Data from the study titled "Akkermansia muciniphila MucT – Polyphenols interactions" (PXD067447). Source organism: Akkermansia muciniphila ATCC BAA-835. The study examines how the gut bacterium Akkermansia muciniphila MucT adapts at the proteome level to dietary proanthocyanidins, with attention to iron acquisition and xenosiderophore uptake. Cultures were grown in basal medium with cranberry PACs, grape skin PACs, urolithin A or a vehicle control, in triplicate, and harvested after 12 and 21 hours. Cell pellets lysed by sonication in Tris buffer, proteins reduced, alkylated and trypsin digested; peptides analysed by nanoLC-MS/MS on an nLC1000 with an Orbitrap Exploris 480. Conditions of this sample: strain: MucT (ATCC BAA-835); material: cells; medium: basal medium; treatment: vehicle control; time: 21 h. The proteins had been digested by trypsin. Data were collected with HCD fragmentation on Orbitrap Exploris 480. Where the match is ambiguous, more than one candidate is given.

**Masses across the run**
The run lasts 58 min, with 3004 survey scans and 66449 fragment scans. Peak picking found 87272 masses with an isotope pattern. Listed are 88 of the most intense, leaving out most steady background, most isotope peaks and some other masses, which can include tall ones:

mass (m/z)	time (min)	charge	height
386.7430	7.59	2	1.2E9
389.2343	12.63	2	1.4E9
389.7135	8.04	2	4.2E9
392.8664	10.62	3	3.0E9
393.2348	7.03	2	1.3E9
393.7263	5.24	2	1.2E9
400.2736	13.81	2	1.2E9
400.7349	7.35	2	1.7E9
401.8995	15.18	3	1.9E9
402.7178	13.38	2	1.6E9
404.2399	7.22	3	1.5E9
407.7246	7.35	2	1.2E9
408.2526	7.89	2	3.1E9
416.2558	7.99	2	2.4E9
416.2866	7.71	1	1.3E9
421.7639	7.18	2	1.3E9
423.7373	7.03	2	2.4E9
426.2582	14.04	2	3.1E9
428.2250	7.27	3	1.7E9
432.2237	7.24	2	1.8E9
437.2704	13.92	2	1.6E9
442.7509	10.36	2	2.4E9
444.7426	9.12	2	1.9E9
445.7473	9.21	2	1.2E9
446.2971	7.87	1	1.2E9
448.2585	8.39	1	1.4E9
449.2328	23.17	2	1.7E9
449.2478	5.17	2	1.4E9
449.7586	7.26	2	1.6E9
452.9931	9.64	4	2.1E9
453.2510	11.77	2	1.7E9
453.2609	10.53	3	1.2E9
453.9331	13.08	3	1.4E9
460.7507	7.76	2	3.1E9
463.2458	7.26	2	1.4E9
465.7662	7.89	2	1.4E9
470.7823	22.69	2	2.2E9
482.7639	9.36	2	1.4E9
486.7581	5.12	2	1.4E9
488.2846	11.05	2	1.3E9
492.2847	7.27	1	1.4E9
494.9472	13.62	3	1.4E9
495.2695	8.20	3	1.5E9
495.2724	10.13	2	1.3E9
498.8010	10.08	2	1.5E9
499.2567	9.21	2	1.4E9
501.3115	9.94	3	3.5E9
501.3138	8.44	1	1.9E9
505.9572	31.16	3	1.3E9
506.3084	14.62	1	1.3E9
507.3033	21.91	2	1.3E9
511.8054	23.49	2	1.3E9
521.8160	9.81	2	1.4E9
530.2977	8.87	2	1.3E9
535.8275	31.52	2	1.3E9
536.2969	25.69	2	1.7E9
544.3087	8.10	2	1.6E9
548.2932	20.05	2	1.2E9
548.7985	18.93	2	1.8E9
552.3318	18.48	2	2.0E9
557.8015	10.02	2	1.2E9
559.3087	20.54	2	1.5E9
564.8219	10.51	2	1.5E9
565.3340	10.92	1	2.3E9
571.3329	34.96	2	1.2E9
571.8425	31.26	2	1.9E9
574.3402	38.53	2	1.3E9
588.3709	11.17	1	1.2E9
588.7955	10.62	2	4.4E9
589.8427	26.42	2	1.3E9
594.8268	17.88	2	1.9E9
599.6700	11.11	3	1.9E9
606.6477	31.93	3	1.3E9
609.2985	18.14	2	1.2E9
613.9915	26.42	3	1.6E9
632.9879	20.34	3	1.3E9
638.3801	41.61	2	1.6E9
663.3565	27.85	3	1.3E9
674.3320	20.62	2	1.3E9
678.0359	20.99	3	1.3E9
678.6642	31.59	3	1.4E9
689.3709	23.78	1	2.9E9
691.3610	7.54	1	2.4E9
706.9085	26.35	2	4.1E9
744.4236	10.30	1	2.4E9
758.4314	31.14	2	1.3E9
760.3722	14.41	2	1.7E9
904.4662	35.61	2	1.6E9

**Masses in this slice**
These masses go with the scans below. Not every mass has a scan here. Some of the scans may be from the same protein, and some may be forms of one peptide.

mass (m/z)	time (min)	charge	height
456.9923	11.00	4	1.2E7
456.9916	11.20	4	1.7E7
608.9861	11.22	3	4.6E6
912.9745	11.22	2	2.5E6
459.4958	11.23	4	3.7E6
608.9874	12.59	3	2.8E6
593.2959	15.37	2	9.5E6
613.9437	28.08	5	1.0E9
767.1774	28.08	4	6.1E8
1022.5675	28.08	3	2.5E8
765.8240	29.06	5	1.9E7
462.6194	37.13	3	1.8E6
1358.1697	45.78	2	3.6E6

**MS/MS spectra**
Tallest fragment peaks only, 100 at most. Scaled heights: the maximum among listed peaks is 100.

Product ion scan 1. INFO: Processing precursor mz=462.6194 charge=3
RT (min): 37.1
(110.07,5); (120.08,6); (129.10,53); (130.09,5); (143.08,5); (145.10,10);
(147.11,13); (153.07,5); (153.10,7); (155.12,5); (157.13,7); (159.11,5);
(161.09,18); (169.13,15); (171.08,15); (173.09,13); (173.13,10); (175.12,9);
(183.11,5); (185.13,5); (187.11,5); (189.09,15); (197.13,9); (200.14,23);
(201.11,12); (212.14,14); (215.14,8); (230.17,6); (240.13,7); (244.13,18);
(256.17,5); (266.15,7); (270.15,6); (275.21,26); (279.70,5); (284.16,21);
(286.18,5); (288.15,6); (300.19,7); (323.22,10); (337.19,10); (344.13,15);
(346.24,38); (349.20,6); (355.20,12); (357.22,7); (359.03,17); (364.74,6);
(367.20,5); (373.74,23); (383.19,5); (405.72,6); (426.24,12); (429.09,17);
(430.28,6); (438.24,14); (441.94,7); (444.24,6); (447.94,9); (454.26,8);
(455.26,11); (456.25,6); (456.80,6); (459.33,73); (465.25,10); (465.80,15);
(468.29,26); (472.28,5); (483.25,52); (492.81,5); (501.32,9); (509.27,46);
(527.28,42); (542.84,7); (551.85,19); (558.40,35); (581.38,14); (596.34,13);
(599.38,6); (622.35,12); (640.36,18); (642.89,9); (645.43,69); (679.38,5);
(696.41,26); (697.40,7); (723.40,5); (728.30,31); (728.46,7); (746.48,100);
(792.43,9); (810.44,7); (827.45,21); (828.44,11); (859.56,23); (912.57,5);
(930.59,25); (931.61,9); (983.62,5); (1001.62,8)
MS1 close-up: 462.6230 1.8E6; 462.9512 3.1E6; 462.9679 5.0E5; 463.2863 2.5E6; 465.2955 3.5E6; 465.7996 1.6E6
Fragment assignments: 147.11: y1 | 275.21: y2 | 346.24: y3 | 459.33: y4 | 230.17: y4++ | 558.40: y5 | 279.70: y5++ | 645.43: y6 | 323.22: y6++ | 746.48: y7 | 373.74: y7++ | 859.56: y8 | 430.28: y8++ | 930.59: y9 | 465.80: y9++ | 1001.62: y10 | 501.32: y10++ | 542.84: y11++ | 599.38: y12++ | 642.89: y13++ | 189.09: b2 | 456.25: b5 | 527.28: b6 | 640.36: b7 | 828.44: b9 | 129.10: y1-H2O | 130.09: y1-NH3 | 728.46: y7-H2O | 364.74: y7-H2O++ | 456.80: y9-H2O++ | 983.62: y10-H2O | 492.81: y10-NH3++ | 171.08: b2-H2O | 284.16: b3-H2O | 367.20: b4-H2O | 438.24: b5-H2O | 509.27: b6-H2O | 622.35: b7-H2O | 723.40: b8-H2O | 810.44: b9-H2O | 161.09: a2 | 143.08: int. AA | 157.13: int. AI-CO | 159.11: int. SV-CO | 169.13: int. LT(-h2o)-CO | 185.13: int. AI | 187.11: int. SV | 197.13: int. LT(-h2o) | 200.14: int. AK | 215.14: int. IT | 256.17: int. AAI | 270.15: int. TSV-H2O | 288.15: int. TSV | 300.19: int. SVL | 355.20: int. SLT(-h2o)A
Possible peptides:
- TSLT(-h2o)AAITSVLAKK, 40%
- TS(-h2o)LTAAITSVLAKK, 30%
- T(-h2o)SLTAAITSVLAKK, 15%
- other, 15%
Positional isomers that this scan does not fully resolve.
Protein: Elongation factor Tu (tuf, B2UQY9)

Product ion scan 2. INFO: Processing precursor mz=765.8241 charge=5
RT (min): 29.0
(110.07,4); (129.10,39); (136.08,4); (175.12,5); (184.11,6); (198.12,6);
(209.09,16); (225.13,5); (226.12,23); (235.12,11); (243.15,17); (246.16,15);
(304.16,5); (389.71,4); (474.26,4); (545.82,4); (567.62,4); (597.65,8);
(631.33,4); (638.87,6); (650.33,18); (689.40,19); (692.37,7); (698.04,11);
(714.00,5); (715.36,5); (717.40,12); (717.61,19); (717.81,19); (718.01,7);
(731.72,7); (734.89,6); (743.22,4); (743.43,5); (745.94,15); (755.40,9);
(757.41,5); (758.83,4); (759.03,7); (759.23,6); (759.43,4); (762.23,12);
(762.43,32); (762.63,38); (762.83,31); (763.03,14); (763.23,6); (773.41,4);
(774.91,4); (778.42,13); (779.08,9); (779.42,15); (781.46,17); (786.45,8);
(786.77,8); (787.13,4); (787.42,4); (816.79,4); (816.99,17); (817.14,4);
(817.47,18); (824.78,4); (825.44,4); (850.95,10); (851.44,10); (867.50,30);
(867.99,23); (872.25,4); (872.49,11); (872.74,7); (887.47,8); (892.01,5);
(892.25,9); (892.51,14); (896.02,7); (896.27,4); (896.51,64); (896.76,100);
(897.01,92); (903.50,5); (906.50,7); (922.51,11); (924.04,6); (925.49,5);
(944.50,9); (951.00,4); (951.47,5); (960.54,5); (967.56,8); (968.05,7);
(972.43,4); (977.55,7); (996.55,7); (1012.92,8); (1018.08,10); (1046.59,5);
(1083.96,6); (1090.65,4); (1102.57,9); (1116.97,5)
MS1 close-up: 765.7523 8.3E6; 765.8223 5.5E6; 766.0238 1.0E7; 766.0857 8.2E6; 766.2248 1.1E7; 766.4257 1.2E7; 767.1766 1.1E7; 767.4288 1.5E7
Fragment assignments: 175.12: y1 | 246.16: y2 | 650.33: y6 | 778.42: y7 | 389.71: y7++ | 906.50: y8 | 977.55: y9 | 1090.65: y10 | 545.82: y10++ | 638.87: y12++ | 689.40: y13++ | 745.94: y14++ | 781.46: y15++ | 816.99: y16++ | 867.50: y17++ | 924.04: y18++ | 967.56: y19++ | 1018.08: y20++ | 786.45: y23+++ | 824.78: y24+++ | 903.50: y26+++ | 922.51: y27+++ | 243.15: b2 | 474.26: b9++ | 734.89: b14++ | 597.65: b17+++ | 631.33: b18+++ | 698.04: b20+++ | 731.72: b21+++ | 755.40: b22+++ | 779.08: b23+++ | 816.79: b24+++ | 960.54: y9-NH3 | 225.13: b2-H2O | 226.12: b2-NH3 | 887.47: b17-NH3++ | 110.07: Imm-H | 779.42: b23+++ iso1
Possible peptides:
- NKPHVNVGTIGHVDHGKTSLTAAITSVLAKKGFAEAR, 98%
Protein: Elongation factor Tu (tuf, B2UQY9)

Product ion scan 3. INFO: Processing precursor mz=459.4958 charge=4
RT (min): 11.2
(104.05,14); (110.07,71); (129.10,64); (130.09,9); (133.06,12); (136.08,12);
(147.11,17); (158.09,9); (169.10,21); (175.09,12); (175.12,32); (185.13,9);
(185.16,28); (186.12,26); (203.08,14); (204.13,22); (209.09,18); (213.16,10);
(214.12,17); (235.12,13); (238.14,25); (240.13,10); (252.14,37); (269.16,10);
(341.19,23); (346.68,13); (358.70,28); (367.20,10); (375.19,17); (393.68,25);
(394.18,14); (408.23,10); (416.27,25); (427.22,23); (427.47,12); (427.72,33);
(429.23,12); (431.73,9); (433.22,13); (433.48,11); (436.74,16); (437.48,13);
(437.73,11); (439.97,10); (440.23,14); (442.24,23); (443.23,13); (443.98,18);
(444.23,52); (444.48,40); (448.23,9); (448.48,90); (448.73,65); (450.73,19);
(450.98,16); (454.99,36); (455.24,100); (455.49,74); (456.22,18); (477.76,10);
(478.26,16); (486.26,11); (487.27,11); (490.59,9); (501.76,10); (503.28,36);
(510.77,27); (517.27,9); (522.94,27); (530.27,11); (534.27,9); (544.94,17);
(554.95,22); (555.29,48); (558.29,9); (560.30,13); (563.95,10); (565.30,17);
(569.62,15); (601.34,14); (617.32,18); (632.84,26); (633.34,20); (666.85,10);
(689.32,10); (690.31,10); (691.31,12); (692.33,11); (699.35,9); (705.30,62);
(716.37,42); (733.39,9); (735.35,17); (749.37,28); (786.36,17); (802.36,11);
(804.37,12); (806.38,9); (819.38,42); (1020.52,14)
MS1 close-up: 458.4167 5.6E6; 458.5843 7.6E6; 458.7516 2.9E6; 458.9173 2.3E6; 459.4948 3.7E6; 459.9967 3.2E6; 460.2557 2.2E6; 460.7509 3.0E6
Fragment assignments: 147.11: y1 | 204.13: y2 | 341.19: y3 | 456.22: y4 | 555.29: y5 | 346.68: y6++ | 749.37: y7 | 375.19: y7++ | 431.73: y8++ | 1020.52: y10 | 510.77: y10++ | 560.30: y11++ | 617.32: y12++ | 666.85: y13++ | 490.59: y14+++ | 522.94: y15+++ | 269.16: b2 | 503.28: b4 | 252.14: b4++ | 358.70: b6++ | 408.23: b7++ | 436.74: b8++ | 487.27: b9++ | 129.10: y1-H2O | 130.09: y1-NH3 | 186.12: y2-H2O | 501.76: y10-H2O++ | 699.35: b6-NH3 | 478.26: b9-H2O++ | 454.99: p-H2O++++ | 455.24: p-NH3++++ | 110.07: Imm-H | 455.49: p-NH3++++ iso1
Possible peptides:
- (+26)-NKPHVNVGTIGHVDHGK, 85%
- other, 15%
Protein: Elongation factor Tu (tuf, B2UQY9)

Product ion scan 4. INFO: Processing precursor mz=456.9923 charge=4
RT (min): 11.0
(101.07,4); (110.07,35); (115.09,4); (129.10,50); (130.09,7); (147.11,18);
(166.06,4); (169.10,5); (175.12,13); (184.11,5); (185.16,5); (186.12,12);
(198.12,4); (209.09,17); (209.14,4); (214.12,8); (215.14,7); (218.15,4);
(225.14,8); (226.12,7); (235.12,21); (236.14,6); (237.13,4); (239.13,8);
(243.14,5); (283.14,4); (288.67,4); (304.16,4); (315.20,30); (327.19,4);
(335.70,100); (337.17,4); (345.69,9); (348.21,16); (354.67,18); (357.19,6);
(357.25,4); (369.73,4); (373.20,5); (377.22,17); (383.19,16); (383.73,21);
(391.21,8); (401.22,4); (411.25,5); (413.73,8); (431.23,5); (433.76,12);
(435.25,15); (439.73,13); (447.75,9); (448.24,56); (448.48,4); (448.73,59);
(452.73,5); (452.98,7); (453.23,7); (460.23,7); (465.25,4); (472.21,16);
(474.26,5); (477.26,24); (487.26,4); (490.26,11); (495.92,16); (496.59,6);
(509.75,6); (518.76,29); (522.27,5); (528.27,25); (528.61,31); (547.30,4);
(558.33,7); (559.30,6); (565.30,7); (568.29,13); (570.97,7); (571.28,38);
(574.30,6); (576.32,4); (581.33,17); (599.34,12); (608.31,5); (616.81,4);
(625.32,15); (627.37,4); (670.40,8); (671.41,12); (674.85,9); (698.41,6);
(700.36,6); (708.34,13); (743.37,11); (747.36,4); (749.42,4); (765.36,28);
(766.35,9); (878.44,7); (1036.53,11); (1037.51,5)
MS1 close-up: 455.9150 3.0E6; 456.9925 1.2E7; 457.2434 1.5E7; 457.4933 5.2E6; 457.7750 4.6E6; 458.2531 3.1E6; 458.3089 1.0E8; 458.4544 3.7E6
Fragment assignments: 147.11: y1 | 357.19: y3 | 472.21: y4 | 571.28: y5 | 708.34: y6 | 354.67: y6++ | 765.36: y7 | 383.19: y7++ | 878.44: y8 | 439.73: y8++ | 490.26: y9++ | 518.76: y10++ | 568.29: y11++ | 625.32: y12++ | 674.85: y13++ | 743.37: y14++ | 495.92: y14+++ | 528.27: y15+++ | 570.97: y16+++ | 477.26: b4 | 239.13: b4++ | 576.32: b5 | 288.67: b5++ | 345.69: b6++ | 474.26: b9++ | 129.10: y1-H2O | 130.09: y1-NH3 | 186.12: y2-H2O | 747.36: y7-H2O | 509.75: y10-H2O++ | 616.81: y12-NH3++ | 225.14: b2-H2O | 226.12: b2-NH3 | 460.23: b4-NH3 | 337.17: b6-NH3++ | 465.25: b9-H2O++ | 452.73: p-NH3++++ | 110.07: Imm-H | 452.98: p-NH3++++ iso1 | 453.23: p-NH3++++ iso2 | 528.61: y15+++ iso1
Possible peptides:
- NKPHVNVGTIGHVDH(ox)GK, 75%
- other, 25%
Protein: Elongation factor Tu (tuf, B2UQY9), if the peptide is right

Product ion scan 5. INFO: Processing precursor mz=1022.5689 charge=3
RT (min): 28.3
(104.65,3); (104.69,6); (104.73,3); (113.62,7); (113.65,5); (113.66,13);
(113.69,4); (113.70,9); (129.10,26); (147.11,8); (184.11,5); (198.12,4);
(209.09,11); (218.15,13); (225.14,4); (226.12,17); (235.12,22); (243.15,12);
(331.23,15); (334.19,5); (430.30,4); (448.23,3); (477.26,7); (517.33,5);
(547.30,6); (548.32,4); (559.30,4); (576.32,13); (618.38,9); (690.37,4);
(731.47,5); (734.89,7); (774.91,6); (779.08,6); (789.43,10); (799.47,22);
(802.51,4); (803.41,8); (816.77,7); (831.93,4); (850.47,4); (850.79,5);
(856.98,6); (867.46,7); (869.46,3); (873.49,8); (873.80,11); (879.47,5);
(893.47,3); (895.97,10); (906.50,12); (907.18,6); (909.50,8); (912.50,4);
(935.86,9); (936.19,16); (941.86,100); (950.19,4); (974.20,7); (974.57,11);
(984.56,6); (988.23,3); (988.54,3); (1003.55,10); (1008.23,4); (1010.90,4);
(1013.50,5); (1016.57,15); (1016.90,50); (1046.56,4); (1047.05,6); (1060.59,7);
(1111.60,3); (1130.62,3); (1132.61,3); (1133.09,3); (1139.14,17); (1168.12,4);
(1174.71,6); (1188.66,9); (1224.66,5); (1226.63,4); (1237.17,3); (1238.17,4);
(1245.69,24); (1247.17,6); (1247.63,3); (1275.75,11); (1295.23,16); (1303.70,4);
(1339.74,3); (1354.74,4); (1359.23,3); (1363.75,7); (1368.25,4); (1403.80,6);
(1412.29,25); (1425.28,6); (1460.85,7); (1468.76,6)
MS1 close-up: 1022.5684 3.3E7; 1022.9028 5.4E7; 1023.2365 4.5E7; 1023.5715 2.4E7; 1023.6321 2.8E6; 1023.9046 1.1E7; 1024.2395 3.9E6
Against scan 2, the neutral mass is about 759.40 Da lighter. Recurring here: that scan's b2 and b14++. Shifted by that mass: that scan's y9 to 218.15 (y2 here).
Fragment assignments: 147.11: y1 | 218.15: y2 | 331.23: y3 | 430.30: y4 | 517.33: y5 | 618.38: y6 | 731.47: y7 | 802.51: y8 | 1174.71: y12 | 1275.75: y13 | 1460.85: y15 | 799.47: y16++ | 856.98: y17++ | 906.50: y18++ | 1003.55: y20++ | 1139.14: y23++ | 1188.66: y24++ | 1245.69: y25++ | 1295.23: y26++ | 1363.75: y27++ | 909.50: y27+++ | 1412.29: y28++ | 941.86: y28+++ | 984.56: y29+++ | 243.15: b2 | 477.26: b4 | 576.32: b5 | 690.37: b6 | 789.43: b7 | 1060.59: b10 | 559.30: b11++ | 1468.76: b14 | 734.89: b14++ | 803.41: b15++ | 831.93: b16++ | 895.97: b17++ | 1046.56: b20++ | 1132.61: b22++ | 1168.12: b23++ | 1224.66: b24++ | 1368.25: b27++ | 129.10: y1-H2O | 1130.62: y23-NH3++ | 1237.17: y25-NH3++ | 1354.74: y27-H2O++ | 225.14: b2-H2O | 226.12: b2-NH3 | 1359.23: b27-H2O++ | 1016.57: p-H2O+++ | 1016.90: p-NH3+++ | 235.12: int. PH | 334.19: int. PHV | 448.23: int. PHVN | 547.30: int. PHVNV
Possible peptides:
- NKPHVNVGTIGHVDHGKTSLTAAITSVLAK, 99%
Protein: Elongation factor Tu (tuf, B2UQY9)

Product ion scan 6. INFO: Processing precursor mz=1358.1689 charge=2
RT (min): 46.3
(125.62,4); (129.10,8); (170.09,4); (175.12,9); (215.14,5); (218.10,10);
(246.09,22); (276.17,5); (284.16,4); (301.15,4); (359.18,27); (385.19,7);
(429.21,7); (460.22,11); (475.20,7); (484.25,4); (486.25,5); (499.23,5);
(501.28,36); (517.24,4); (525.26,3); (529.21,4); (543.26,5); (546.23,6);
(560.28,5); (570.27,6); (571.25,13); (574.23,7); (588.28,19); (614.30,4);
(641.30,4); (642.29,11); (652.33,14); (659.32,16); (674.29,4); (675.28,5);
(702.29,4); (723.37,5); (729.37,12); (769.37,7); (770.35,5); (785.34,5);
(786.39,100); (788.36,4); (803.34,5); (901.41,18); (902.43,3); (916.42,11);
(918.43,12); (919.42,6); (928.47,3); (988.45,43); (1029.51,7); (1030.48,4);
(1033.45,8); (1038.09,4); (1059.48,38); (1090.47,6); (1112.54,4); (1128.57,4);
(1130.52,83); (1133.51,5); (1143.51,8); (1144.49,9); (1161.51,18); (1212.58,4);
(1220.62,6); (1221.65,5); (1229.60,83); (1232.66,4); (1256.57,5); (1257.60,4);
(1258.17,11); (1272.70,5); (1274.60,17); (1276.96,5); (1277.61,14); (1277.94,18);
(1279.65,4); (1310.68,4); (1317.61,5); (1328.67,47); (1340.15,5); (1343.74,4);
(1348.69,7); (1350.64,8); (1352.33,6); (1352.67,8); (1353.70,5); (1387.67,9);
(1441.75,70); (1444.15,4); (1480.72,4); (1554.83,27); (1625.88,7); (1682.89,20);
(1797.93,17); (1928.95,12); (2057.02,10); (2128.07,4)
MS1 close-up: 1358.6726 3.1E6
Fragment assignments: 175.12: y1 | 276.17: y2 | 501.28: y4 | 729.37: y6 | 786.39: y7 | 901.41: y8 | 988.45: y9 | 1059.48: y10 | 1130.52: y11 | 1229.60: y12 | 1328.67: y13 | 1441.75: y14 | 1554.83: y15 | 1625.88: y16 | 1682.89: y17 | 1797.93: y18 | 1928.95: y19 | 2057.02: y20 | 2128.07: y21 | 1128.57: y23++ | 246.09: b2 | 359.18: b3 | 460.22: b4 | 517.24: b5 | 588.28: b6 | 659.32: b7 | 918.43: b9 | 1033.45: b10 | 1090.47: b11 | 1161.51: b12 | 1274.60: b13 | 1387.67: b14 | 484.25: y4-NH3 | 614.30: y5-H2O | 1112.54: y11-H2O | 1212.58: y12-NH3 | 499.23: b5-H2O | 570.27: b6-H2O | 571.25: b6-NH3 | 641.30: b7-H2O | 642.29: b7-NH3 | 769.37: b8-H2O | 770.35: b8-NH3 | 1143.51: b12-H2O | 1144.49: b12-NH3 | 1256.57: b13-H2O | 218.10: a2 | 1133.51: a12 | 215.14: int. IT | 301.15: int. TGAA
Possible peptides:
- NMITGAAQMDGAILVVAASDGPMPQTR, 99%
Protein: Elongation factor Tu (tuf, B2UQY9)

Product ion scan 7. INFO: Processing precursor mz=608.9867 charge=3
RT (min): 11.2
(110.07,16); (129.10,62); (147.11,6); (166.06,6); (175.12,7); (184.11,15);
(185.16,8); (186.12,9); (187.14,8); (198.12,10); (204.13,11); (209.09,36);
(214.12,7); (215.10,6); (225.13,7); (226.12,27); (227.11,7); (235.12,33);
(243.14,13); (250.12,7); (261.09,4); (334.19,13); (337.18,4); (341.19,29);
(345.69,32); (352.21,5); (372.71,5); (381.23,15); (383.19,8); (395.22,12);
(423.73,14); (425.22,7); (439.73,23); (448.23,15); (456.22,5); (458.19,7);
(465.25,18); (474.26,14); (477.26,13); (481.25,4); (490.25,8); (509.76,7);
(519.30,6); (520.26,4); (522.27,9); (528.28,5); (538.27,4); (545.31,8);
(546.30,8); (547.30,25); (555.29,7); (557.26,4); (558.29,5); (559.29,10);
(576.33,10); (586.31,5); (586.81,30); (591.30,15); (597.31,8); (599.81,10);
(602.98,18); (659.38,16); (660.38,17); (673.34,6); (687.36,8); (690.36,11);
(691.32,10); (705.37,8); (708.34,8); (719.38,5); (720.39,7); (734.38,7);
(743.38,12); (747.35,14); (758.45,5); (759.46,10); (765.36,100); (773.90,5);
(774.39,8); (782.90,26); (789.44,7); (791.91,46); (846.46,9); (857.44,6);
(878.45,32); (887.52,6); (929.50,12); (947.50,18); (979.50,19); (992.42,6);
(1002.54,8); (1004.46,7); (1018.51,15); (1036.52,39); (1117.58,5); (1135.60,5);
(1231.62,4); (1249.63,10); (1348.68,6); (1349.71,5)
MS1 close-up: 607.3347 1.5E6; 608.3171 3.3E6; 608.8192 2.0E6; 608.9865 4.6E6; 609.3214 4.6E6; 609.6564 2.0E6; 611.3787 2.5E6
Compared with scan 3, this peptide measures about 10.02 Da lighter. The peaks in common include that scan's y1, y2, y3, y4 and y5.
Fragment assignments: 147.11: y1 | 204.13: y2 | 341.19: y3 | 456.22: y4 | 555.29: y5 | 708.34: y6 | 765.36: y7 | 383.19: y7++ | 878.45: y8 | 439.73: y8++ | 979.50: y9 | 490.25: y9++ | 1036.52: y10 | 1249.63: y12 | 1348.68: y13 | 743.38: y14++ | 791.91: y15++ | 528.28: y15+++ | 243.14: b2 | 477.26: b4 | 576.33: b5 | 690.36: b6 | 345.69: b6++ | 789.44: b7 | 395.22: b7++ | 846.46: b8 | 423.73: b8++ | 947.50: b9 | 474.26: b9++ | 129.10: y1-H2O | 186.12: y2-H2O | 538.27: y5-NH3 | 691.32: y6-NH3 | 747.35: y7-H2O | 481.25: y9-H2O++ | 1018.51: y10-H2O | 509.76: y10-H2O++ | 1117.58: y11-H2O | 1231.62: y12-H2O | 782.90: y15-H2O++ | 225.13: b2-H2O | 226.12: b2-NH3 | 673.34: b6-NH3 | 337.18: b6-NH3++ | 929.50: b9-H2O | 465.25: b9-H2O++ | 734.38: b14-NH3++ | 602.98: p-H2O+++ | 214.12: int. VN | 215.10: int. VD | 235.12: int. PH | 334.19: int. PHV | 425.22: int. TIGH(ox) | 448.23: int. PHVN | 547.30: int. PHVNV | 110.07: Imm-H
Possible peptides:
- NKPHVNVGTIGH(ox)VDHGK, 90%
Protein: Elongation factor Tu (tuf, B2UQY9)

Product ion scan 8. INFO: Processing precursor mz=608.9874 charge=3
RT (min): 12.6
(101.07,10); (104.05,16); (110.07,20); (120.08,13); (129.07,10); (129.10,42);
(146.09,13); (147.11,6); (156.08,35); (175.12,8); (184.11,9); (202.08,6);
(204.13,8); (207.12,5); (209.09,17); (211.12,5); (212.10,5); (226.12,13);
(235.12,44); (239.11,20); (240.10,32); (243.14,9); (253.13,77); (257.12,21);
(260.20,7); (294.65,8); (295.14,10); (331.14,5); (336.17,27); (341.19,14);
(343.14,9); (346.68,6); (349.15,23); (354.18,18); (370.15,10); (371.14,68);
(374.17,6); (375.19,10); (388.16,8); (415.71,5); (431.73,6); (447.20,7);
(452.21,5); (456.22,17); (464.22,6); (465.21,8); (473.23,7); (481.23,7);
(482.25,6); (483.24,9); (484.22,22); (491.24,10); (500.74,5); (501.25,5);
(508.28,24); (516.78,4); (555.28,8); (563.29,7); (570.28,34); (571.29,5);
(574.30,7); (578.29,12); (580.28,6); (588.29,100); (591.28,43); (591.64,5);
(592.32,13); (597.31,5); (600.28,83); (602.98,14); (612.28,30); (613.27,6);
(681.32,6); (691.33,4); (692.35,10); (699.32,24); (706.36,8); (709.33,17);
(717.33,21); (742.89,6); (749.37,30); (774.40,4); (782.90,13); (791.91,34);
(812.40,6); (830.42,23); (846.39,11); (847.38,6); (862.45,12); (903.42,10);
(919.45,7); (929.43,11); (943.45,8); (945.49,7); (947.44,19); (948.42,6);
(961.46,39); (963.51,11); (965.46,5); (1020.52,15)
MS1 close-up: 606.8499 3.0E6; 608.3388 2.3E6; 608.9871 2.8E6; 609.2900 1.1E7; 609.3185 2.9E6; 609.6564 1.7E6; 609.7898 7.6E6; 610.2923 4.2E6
The same precursor as scan 7. A modification may sit on another residue here, which would move the fragments between the two sites. Recurring here: scan 7's y1, y2, y3, y4, y5 and y15++.
Fragment assignments: 147.11: y1 | 204.13: y2 | 341.19: y3 | 456.22: y4 | 555.28: y5 | 692.35: y6 | 346.68: y6++ | 749.37: y7 | 375.19: y7++ | 1020.52: y10 | 791.91: y15++ | 592.32: b5 | 706.36: b6 | 862.45: b8 | 431.73: b8++ | 963.51: b9 | 482.25: b9++ | 742.89: b14++ | 129.10: y1-H2O | 782.90: y15-H2O++ | 226.12: b2-NH3 | 574.30: b5-H2O | 945.49: b9-H2O | 602.98: p-H2O+++ | 110.07: Imm-H
Possible peptides:
- NKPH(ox)VNVGTIGHVDHGK, 70%
- other, 30%
Protein: Elongation factor Tu (tuf, B2UQY9), if the peptide is right

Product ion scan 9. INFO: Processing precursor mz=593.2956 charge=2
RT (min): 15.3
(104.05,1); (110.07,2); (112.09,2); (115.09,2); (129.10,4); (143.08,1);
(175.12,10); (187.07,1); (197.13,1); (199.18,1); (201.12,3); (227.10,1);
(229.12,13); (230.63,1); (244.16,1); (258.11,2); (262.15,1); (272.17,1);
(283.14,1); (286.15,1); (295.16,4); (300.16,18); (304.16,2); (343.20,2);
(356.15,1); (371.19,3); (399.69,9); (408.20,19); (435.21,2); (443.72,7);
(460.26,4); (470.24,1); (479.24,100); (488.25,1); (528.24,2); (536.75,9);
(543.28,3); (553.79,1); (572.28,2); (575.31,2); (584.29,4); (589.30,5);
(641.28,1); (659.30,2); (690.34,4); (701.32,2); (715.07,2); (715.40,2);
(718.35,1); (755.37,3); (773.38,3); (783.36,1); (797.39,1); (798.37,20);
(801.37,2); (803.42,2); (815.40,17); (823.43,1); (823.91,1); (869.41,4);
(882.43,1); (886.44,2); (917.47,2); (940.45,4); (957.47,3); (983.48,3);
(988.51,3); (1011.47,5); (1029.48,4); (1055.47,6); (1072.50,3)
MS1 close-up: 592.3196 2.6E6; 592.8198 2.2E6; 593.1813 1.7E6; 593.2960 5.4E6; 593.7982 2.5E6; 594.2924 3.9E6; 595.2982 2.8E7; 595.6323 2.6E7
Fragment assignments: 175.12: y1 | 304.16: y2 | 460.26: y3 | 589.30: y4 | 718.35: y5 | 815.40: y6 | 408.20: y6++ | 886.44: y7 | 443.72: y7++ | 957.47: y8 | 479.24: y8++ | 1072.50: y9 | 536.75: y9++ | 229.12: b2 | 300.16: b3 | 371.19: b4 | 882.43: b8 | 1011.47: b9 | 286.15: y2-H2O | 572.28: y4-NH3 | 701.32: y5-NH3 | 797.39: y6-H2O | 798.37: y6-NH3 | 399.69: y6-NH3++ | 869.41: y7-NH3 | 435.21: y7-NH3++ | 940.45: y8-NH3 | 470.24: y8-H2O++ | 1055.47: y9-NH3 | 528.24: y9-NH3++ | 201.12: a2 | 343.20: a4 | 983.48: a9 | 584.29: p-H2O++ | 115.09: int. AA-CO | 143.08: int. AA | 187.07: int. DA | 227.10: int. PE | 258.11: int. DAA | 356.15: int. PEE | 112.09: Imm-R-NH3
Possible peptides:
- IDAAPEERER, 99%
Protein: Elongation factor Tu (tuf, B2UQY9)

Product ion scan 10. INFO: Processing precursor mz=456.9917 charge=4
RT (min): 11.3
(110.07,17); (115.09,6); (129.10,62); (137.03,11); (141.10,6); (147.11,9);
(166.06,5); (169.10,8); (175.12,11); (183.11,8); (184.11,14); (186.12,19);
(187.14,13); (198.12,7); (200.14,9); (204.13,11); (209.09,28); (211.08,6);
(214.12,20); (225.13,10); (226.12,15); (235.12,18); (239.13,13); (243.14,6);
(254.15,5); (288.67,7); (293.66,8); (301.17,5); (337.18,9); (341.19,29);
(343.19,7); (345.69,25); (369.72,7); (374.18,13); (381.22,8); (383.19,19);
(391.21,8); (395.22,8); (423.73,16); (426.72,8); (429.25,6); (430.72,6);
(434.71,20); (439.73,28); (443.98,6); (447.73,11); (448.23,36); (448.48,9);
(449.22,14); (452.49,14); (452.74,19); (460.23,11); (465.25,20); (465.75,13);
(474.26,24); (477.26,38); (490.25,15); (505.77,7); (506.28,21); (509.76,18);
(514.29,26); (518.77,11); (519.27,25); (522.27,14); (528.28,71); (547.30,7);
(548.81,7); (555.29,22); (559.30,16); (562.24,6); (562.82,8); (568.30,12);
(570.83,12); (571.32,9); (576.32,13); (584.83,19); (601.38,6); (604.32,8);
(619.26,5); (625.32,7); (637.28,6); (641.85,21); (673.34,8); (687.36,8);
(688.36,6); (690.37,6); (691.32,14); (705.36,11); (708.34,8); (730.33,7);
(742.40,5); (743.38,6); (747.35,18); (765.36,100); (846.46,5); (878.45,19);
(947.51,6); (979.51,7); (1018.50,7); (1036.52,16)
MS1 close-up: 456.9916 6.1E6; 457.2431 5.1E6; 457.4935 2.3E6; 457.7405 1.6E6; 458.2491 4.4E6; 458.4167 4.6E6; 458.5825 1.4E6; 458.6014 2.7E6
Same neutral mass as scan 7, at another charge and at about the same time. The peaks in common include scan 7's y6, y7, y7++, y8, y8++, y9++, y10 and y14++.
Fragment assignments: 147.11: y1 | 204.13: y2 | 341.19: y3 | 555.29: y5 | 708.34: y6 | 765.36: y7 | 383.19: y7++ | 878.45: y8 | 439.73: y8++ | 490.25: y9++ | 1036.52: y10 | 518.77: y10++ | 568.30: y11++ | 625.32: y12++ | 743.38: y14++ | 243.14: b2 | 477.26: b4 | 239.13: b4++ | 576.32: b5 | 288.67: b5++ | 690.37: b6 | 345.69: b6++ | 395.22: b7++ | 846.46: b8 | 423.73: b8++ | 947.51: b9 | 474.26: b9++ | 129.10: y1-H2O | 186.12: y2-H2O | 691.32: y6-NH3 | 747.35: y7-H2O | 374.18: y7-H2O++ | 430.72: y8-H2O++ | 1018.50: y10-H2O | 509.76: y10-H2O++ | 225.13: b2-H2O | 226.12: b2-NH3 | 460.23: b4-NH3 | 559.30: b5-NH3 | 673.34: b6-NH3 | 465.25: b9-H2O++ | 465.75: b9-NH3++ | 452.49: p-H2O++++ | 452.74: p-NH3++++ | 211.08: int. GH(ox) | 214.12: int. VN | 235.12: int. PH | 448.23: int. PHVN | 547.30: int. PHVNV | 604.32: int. PHVNVG | 110.07: Imm-H
Possible peptides:
- NKPHVNVGTIGH(ox)VDHGK, 90%
Protein: Elongation factor Tu (tuf, B2UQY9)

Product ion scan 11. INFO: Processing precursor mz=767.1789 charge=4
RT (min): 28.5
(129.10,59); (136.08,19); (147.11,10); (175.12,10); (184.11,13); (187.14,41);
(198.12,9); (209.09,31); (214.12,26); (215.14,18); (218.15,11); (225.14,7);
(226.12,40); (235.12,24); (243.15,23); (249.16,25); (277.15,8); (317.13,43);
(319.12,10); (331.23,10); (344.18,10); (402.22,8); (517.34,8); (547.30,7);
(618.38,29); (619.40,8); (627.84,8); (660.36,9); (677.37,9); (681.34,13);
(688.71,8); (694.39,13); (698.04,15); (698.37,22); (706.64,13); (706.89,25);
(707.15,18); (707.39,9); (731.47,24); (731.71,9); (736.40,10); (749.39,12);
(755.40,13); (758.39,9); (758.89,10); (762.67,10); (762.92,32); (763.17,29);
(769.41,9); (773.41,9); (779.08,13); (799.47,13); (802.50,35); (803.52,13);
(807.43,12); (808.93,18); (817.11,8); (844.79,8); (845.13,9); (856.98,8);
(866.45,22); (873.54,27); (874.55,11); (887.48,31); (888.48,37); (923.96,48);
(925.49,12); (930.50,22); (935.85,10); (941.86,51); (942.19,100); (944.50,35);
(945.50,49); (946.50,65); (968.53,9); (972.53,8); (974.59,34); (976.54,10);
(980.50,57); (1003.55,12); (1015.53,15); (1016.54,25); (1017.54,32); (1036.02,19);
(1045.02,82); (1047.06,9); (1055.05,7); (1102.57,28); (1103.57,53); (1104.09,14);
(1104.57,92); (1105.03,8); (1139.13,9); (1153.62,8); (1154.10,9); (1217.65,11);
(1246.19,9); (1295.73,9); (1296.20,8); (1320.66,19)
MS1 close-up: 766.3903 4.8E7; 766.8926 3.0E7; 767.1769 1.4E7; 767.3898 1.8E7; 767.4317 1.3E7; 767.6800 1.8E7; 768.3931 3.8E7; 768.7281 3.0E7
Same neutral mass as scan 5, at another charge and at about the same time. Recurring here: scan 5's y6, y7, y8, y16++, y17++, y20++, y23++ and y28+++.
Fragment assignments: 147.11: y1 | 218.15: y2 | 331.23: y3 | 517.34: y5 | 618.38: y6 | 731.47: y7 | 802.50: y8 | 873.54: y9 | 974.59: y10 | 799.47: y16++ | 856.98: y17++ | 1003.55: y20++ | 1139.13: y23++ | 941.86: y28+++ | 706.64: y28++++ | 243.15: b2 | 627.84: b12++ | 677.37: b13++ | 946.50: b18++ | 698.04: b20+++ | 731.71: b21+++ | 755.40: b22+++ | 779.08: b23+++ | 129.10: y1-H2O | 225.14: b2-H2O | 226.12: b2-NH3 | 762.67: p-H2O++++ | 762.92: p-NH3++++ | 547.30: int. PHVNV | 698.37: b20+++ iso1 | 706.89: y28++++ iso1 | 707.15: y28++++ iso2 | 763.17: p-NH3++++ iso1 | 942.19: y28+++ iso1
Possible peptides:
- NKPHVNVGTIGHVDHGKTSLTAAITSVLAK, 99%
Protein: Elongation factor Tu (tuf, B2UQY9)
Likely also present: VNCISAGPMQTLAAR/2 at m/z 766.39, with 175.12: y1 | 214.12: b2 | 317.13: b3 | 887.48: y8 | 944.50: y9 | 1015.53: y10 | 1102.57: y11

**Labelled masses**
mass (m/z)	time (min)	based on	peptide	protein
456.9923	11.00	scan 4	NKPHVNVGTIGHVDH(ox)GK (uncertain)	tuf, if the peptide is right
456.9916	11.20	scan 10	NKPHVNVGTIGH(ox)VDHGK	tuf
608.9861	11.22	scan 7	NKPHVNVGTIGH(ox)VDHGK	tuf
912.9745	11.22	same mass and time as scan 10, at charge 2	NKPHVNVGTIGH(ox)VDHGK	tuf
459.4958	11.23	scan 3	(+26)-NKPHVNVGTIGHVDHGK	tuf
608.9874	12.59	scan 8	NKPH(ox)VNVGTIGHVDHGK (uncertain)	tuf, if the peptide is right
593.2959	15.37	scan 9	IDAAPEERER	tuf
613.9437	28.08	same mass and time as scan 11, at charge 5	NKPHVNVGTIGHVDHGKTSLTAAITSVLAK	tuf
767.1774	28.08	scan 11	NKPHVNVGTIGHVDHGKTSLTAAITSVLAK	tuf
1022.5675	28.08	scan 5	NKPHVNVGTIGHVDHGKTSLTAAITSVLAK	tuf
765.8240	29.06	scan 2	NKPHVNVGTIGHVDHGKTSLTAAITSVLAKKGFAEAR	tuf
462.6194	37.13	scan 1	TSLT(-h2o)AAITSVLAKK (site uncertain)	tuf
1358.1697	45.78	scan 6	NMITGAAQMDGAILVVAASDGPMPQTR	tuf

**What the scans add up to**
- Scans 1, 2, 3, 5, 6, 7, 9, 10 and 11: 6 peptides of Elongation factor Tu (tuf, B2UQY9). These scans cover residues 9-45, 50-59 and 91-117 of its 394 residues. Scans 4 and 8 may belong here too.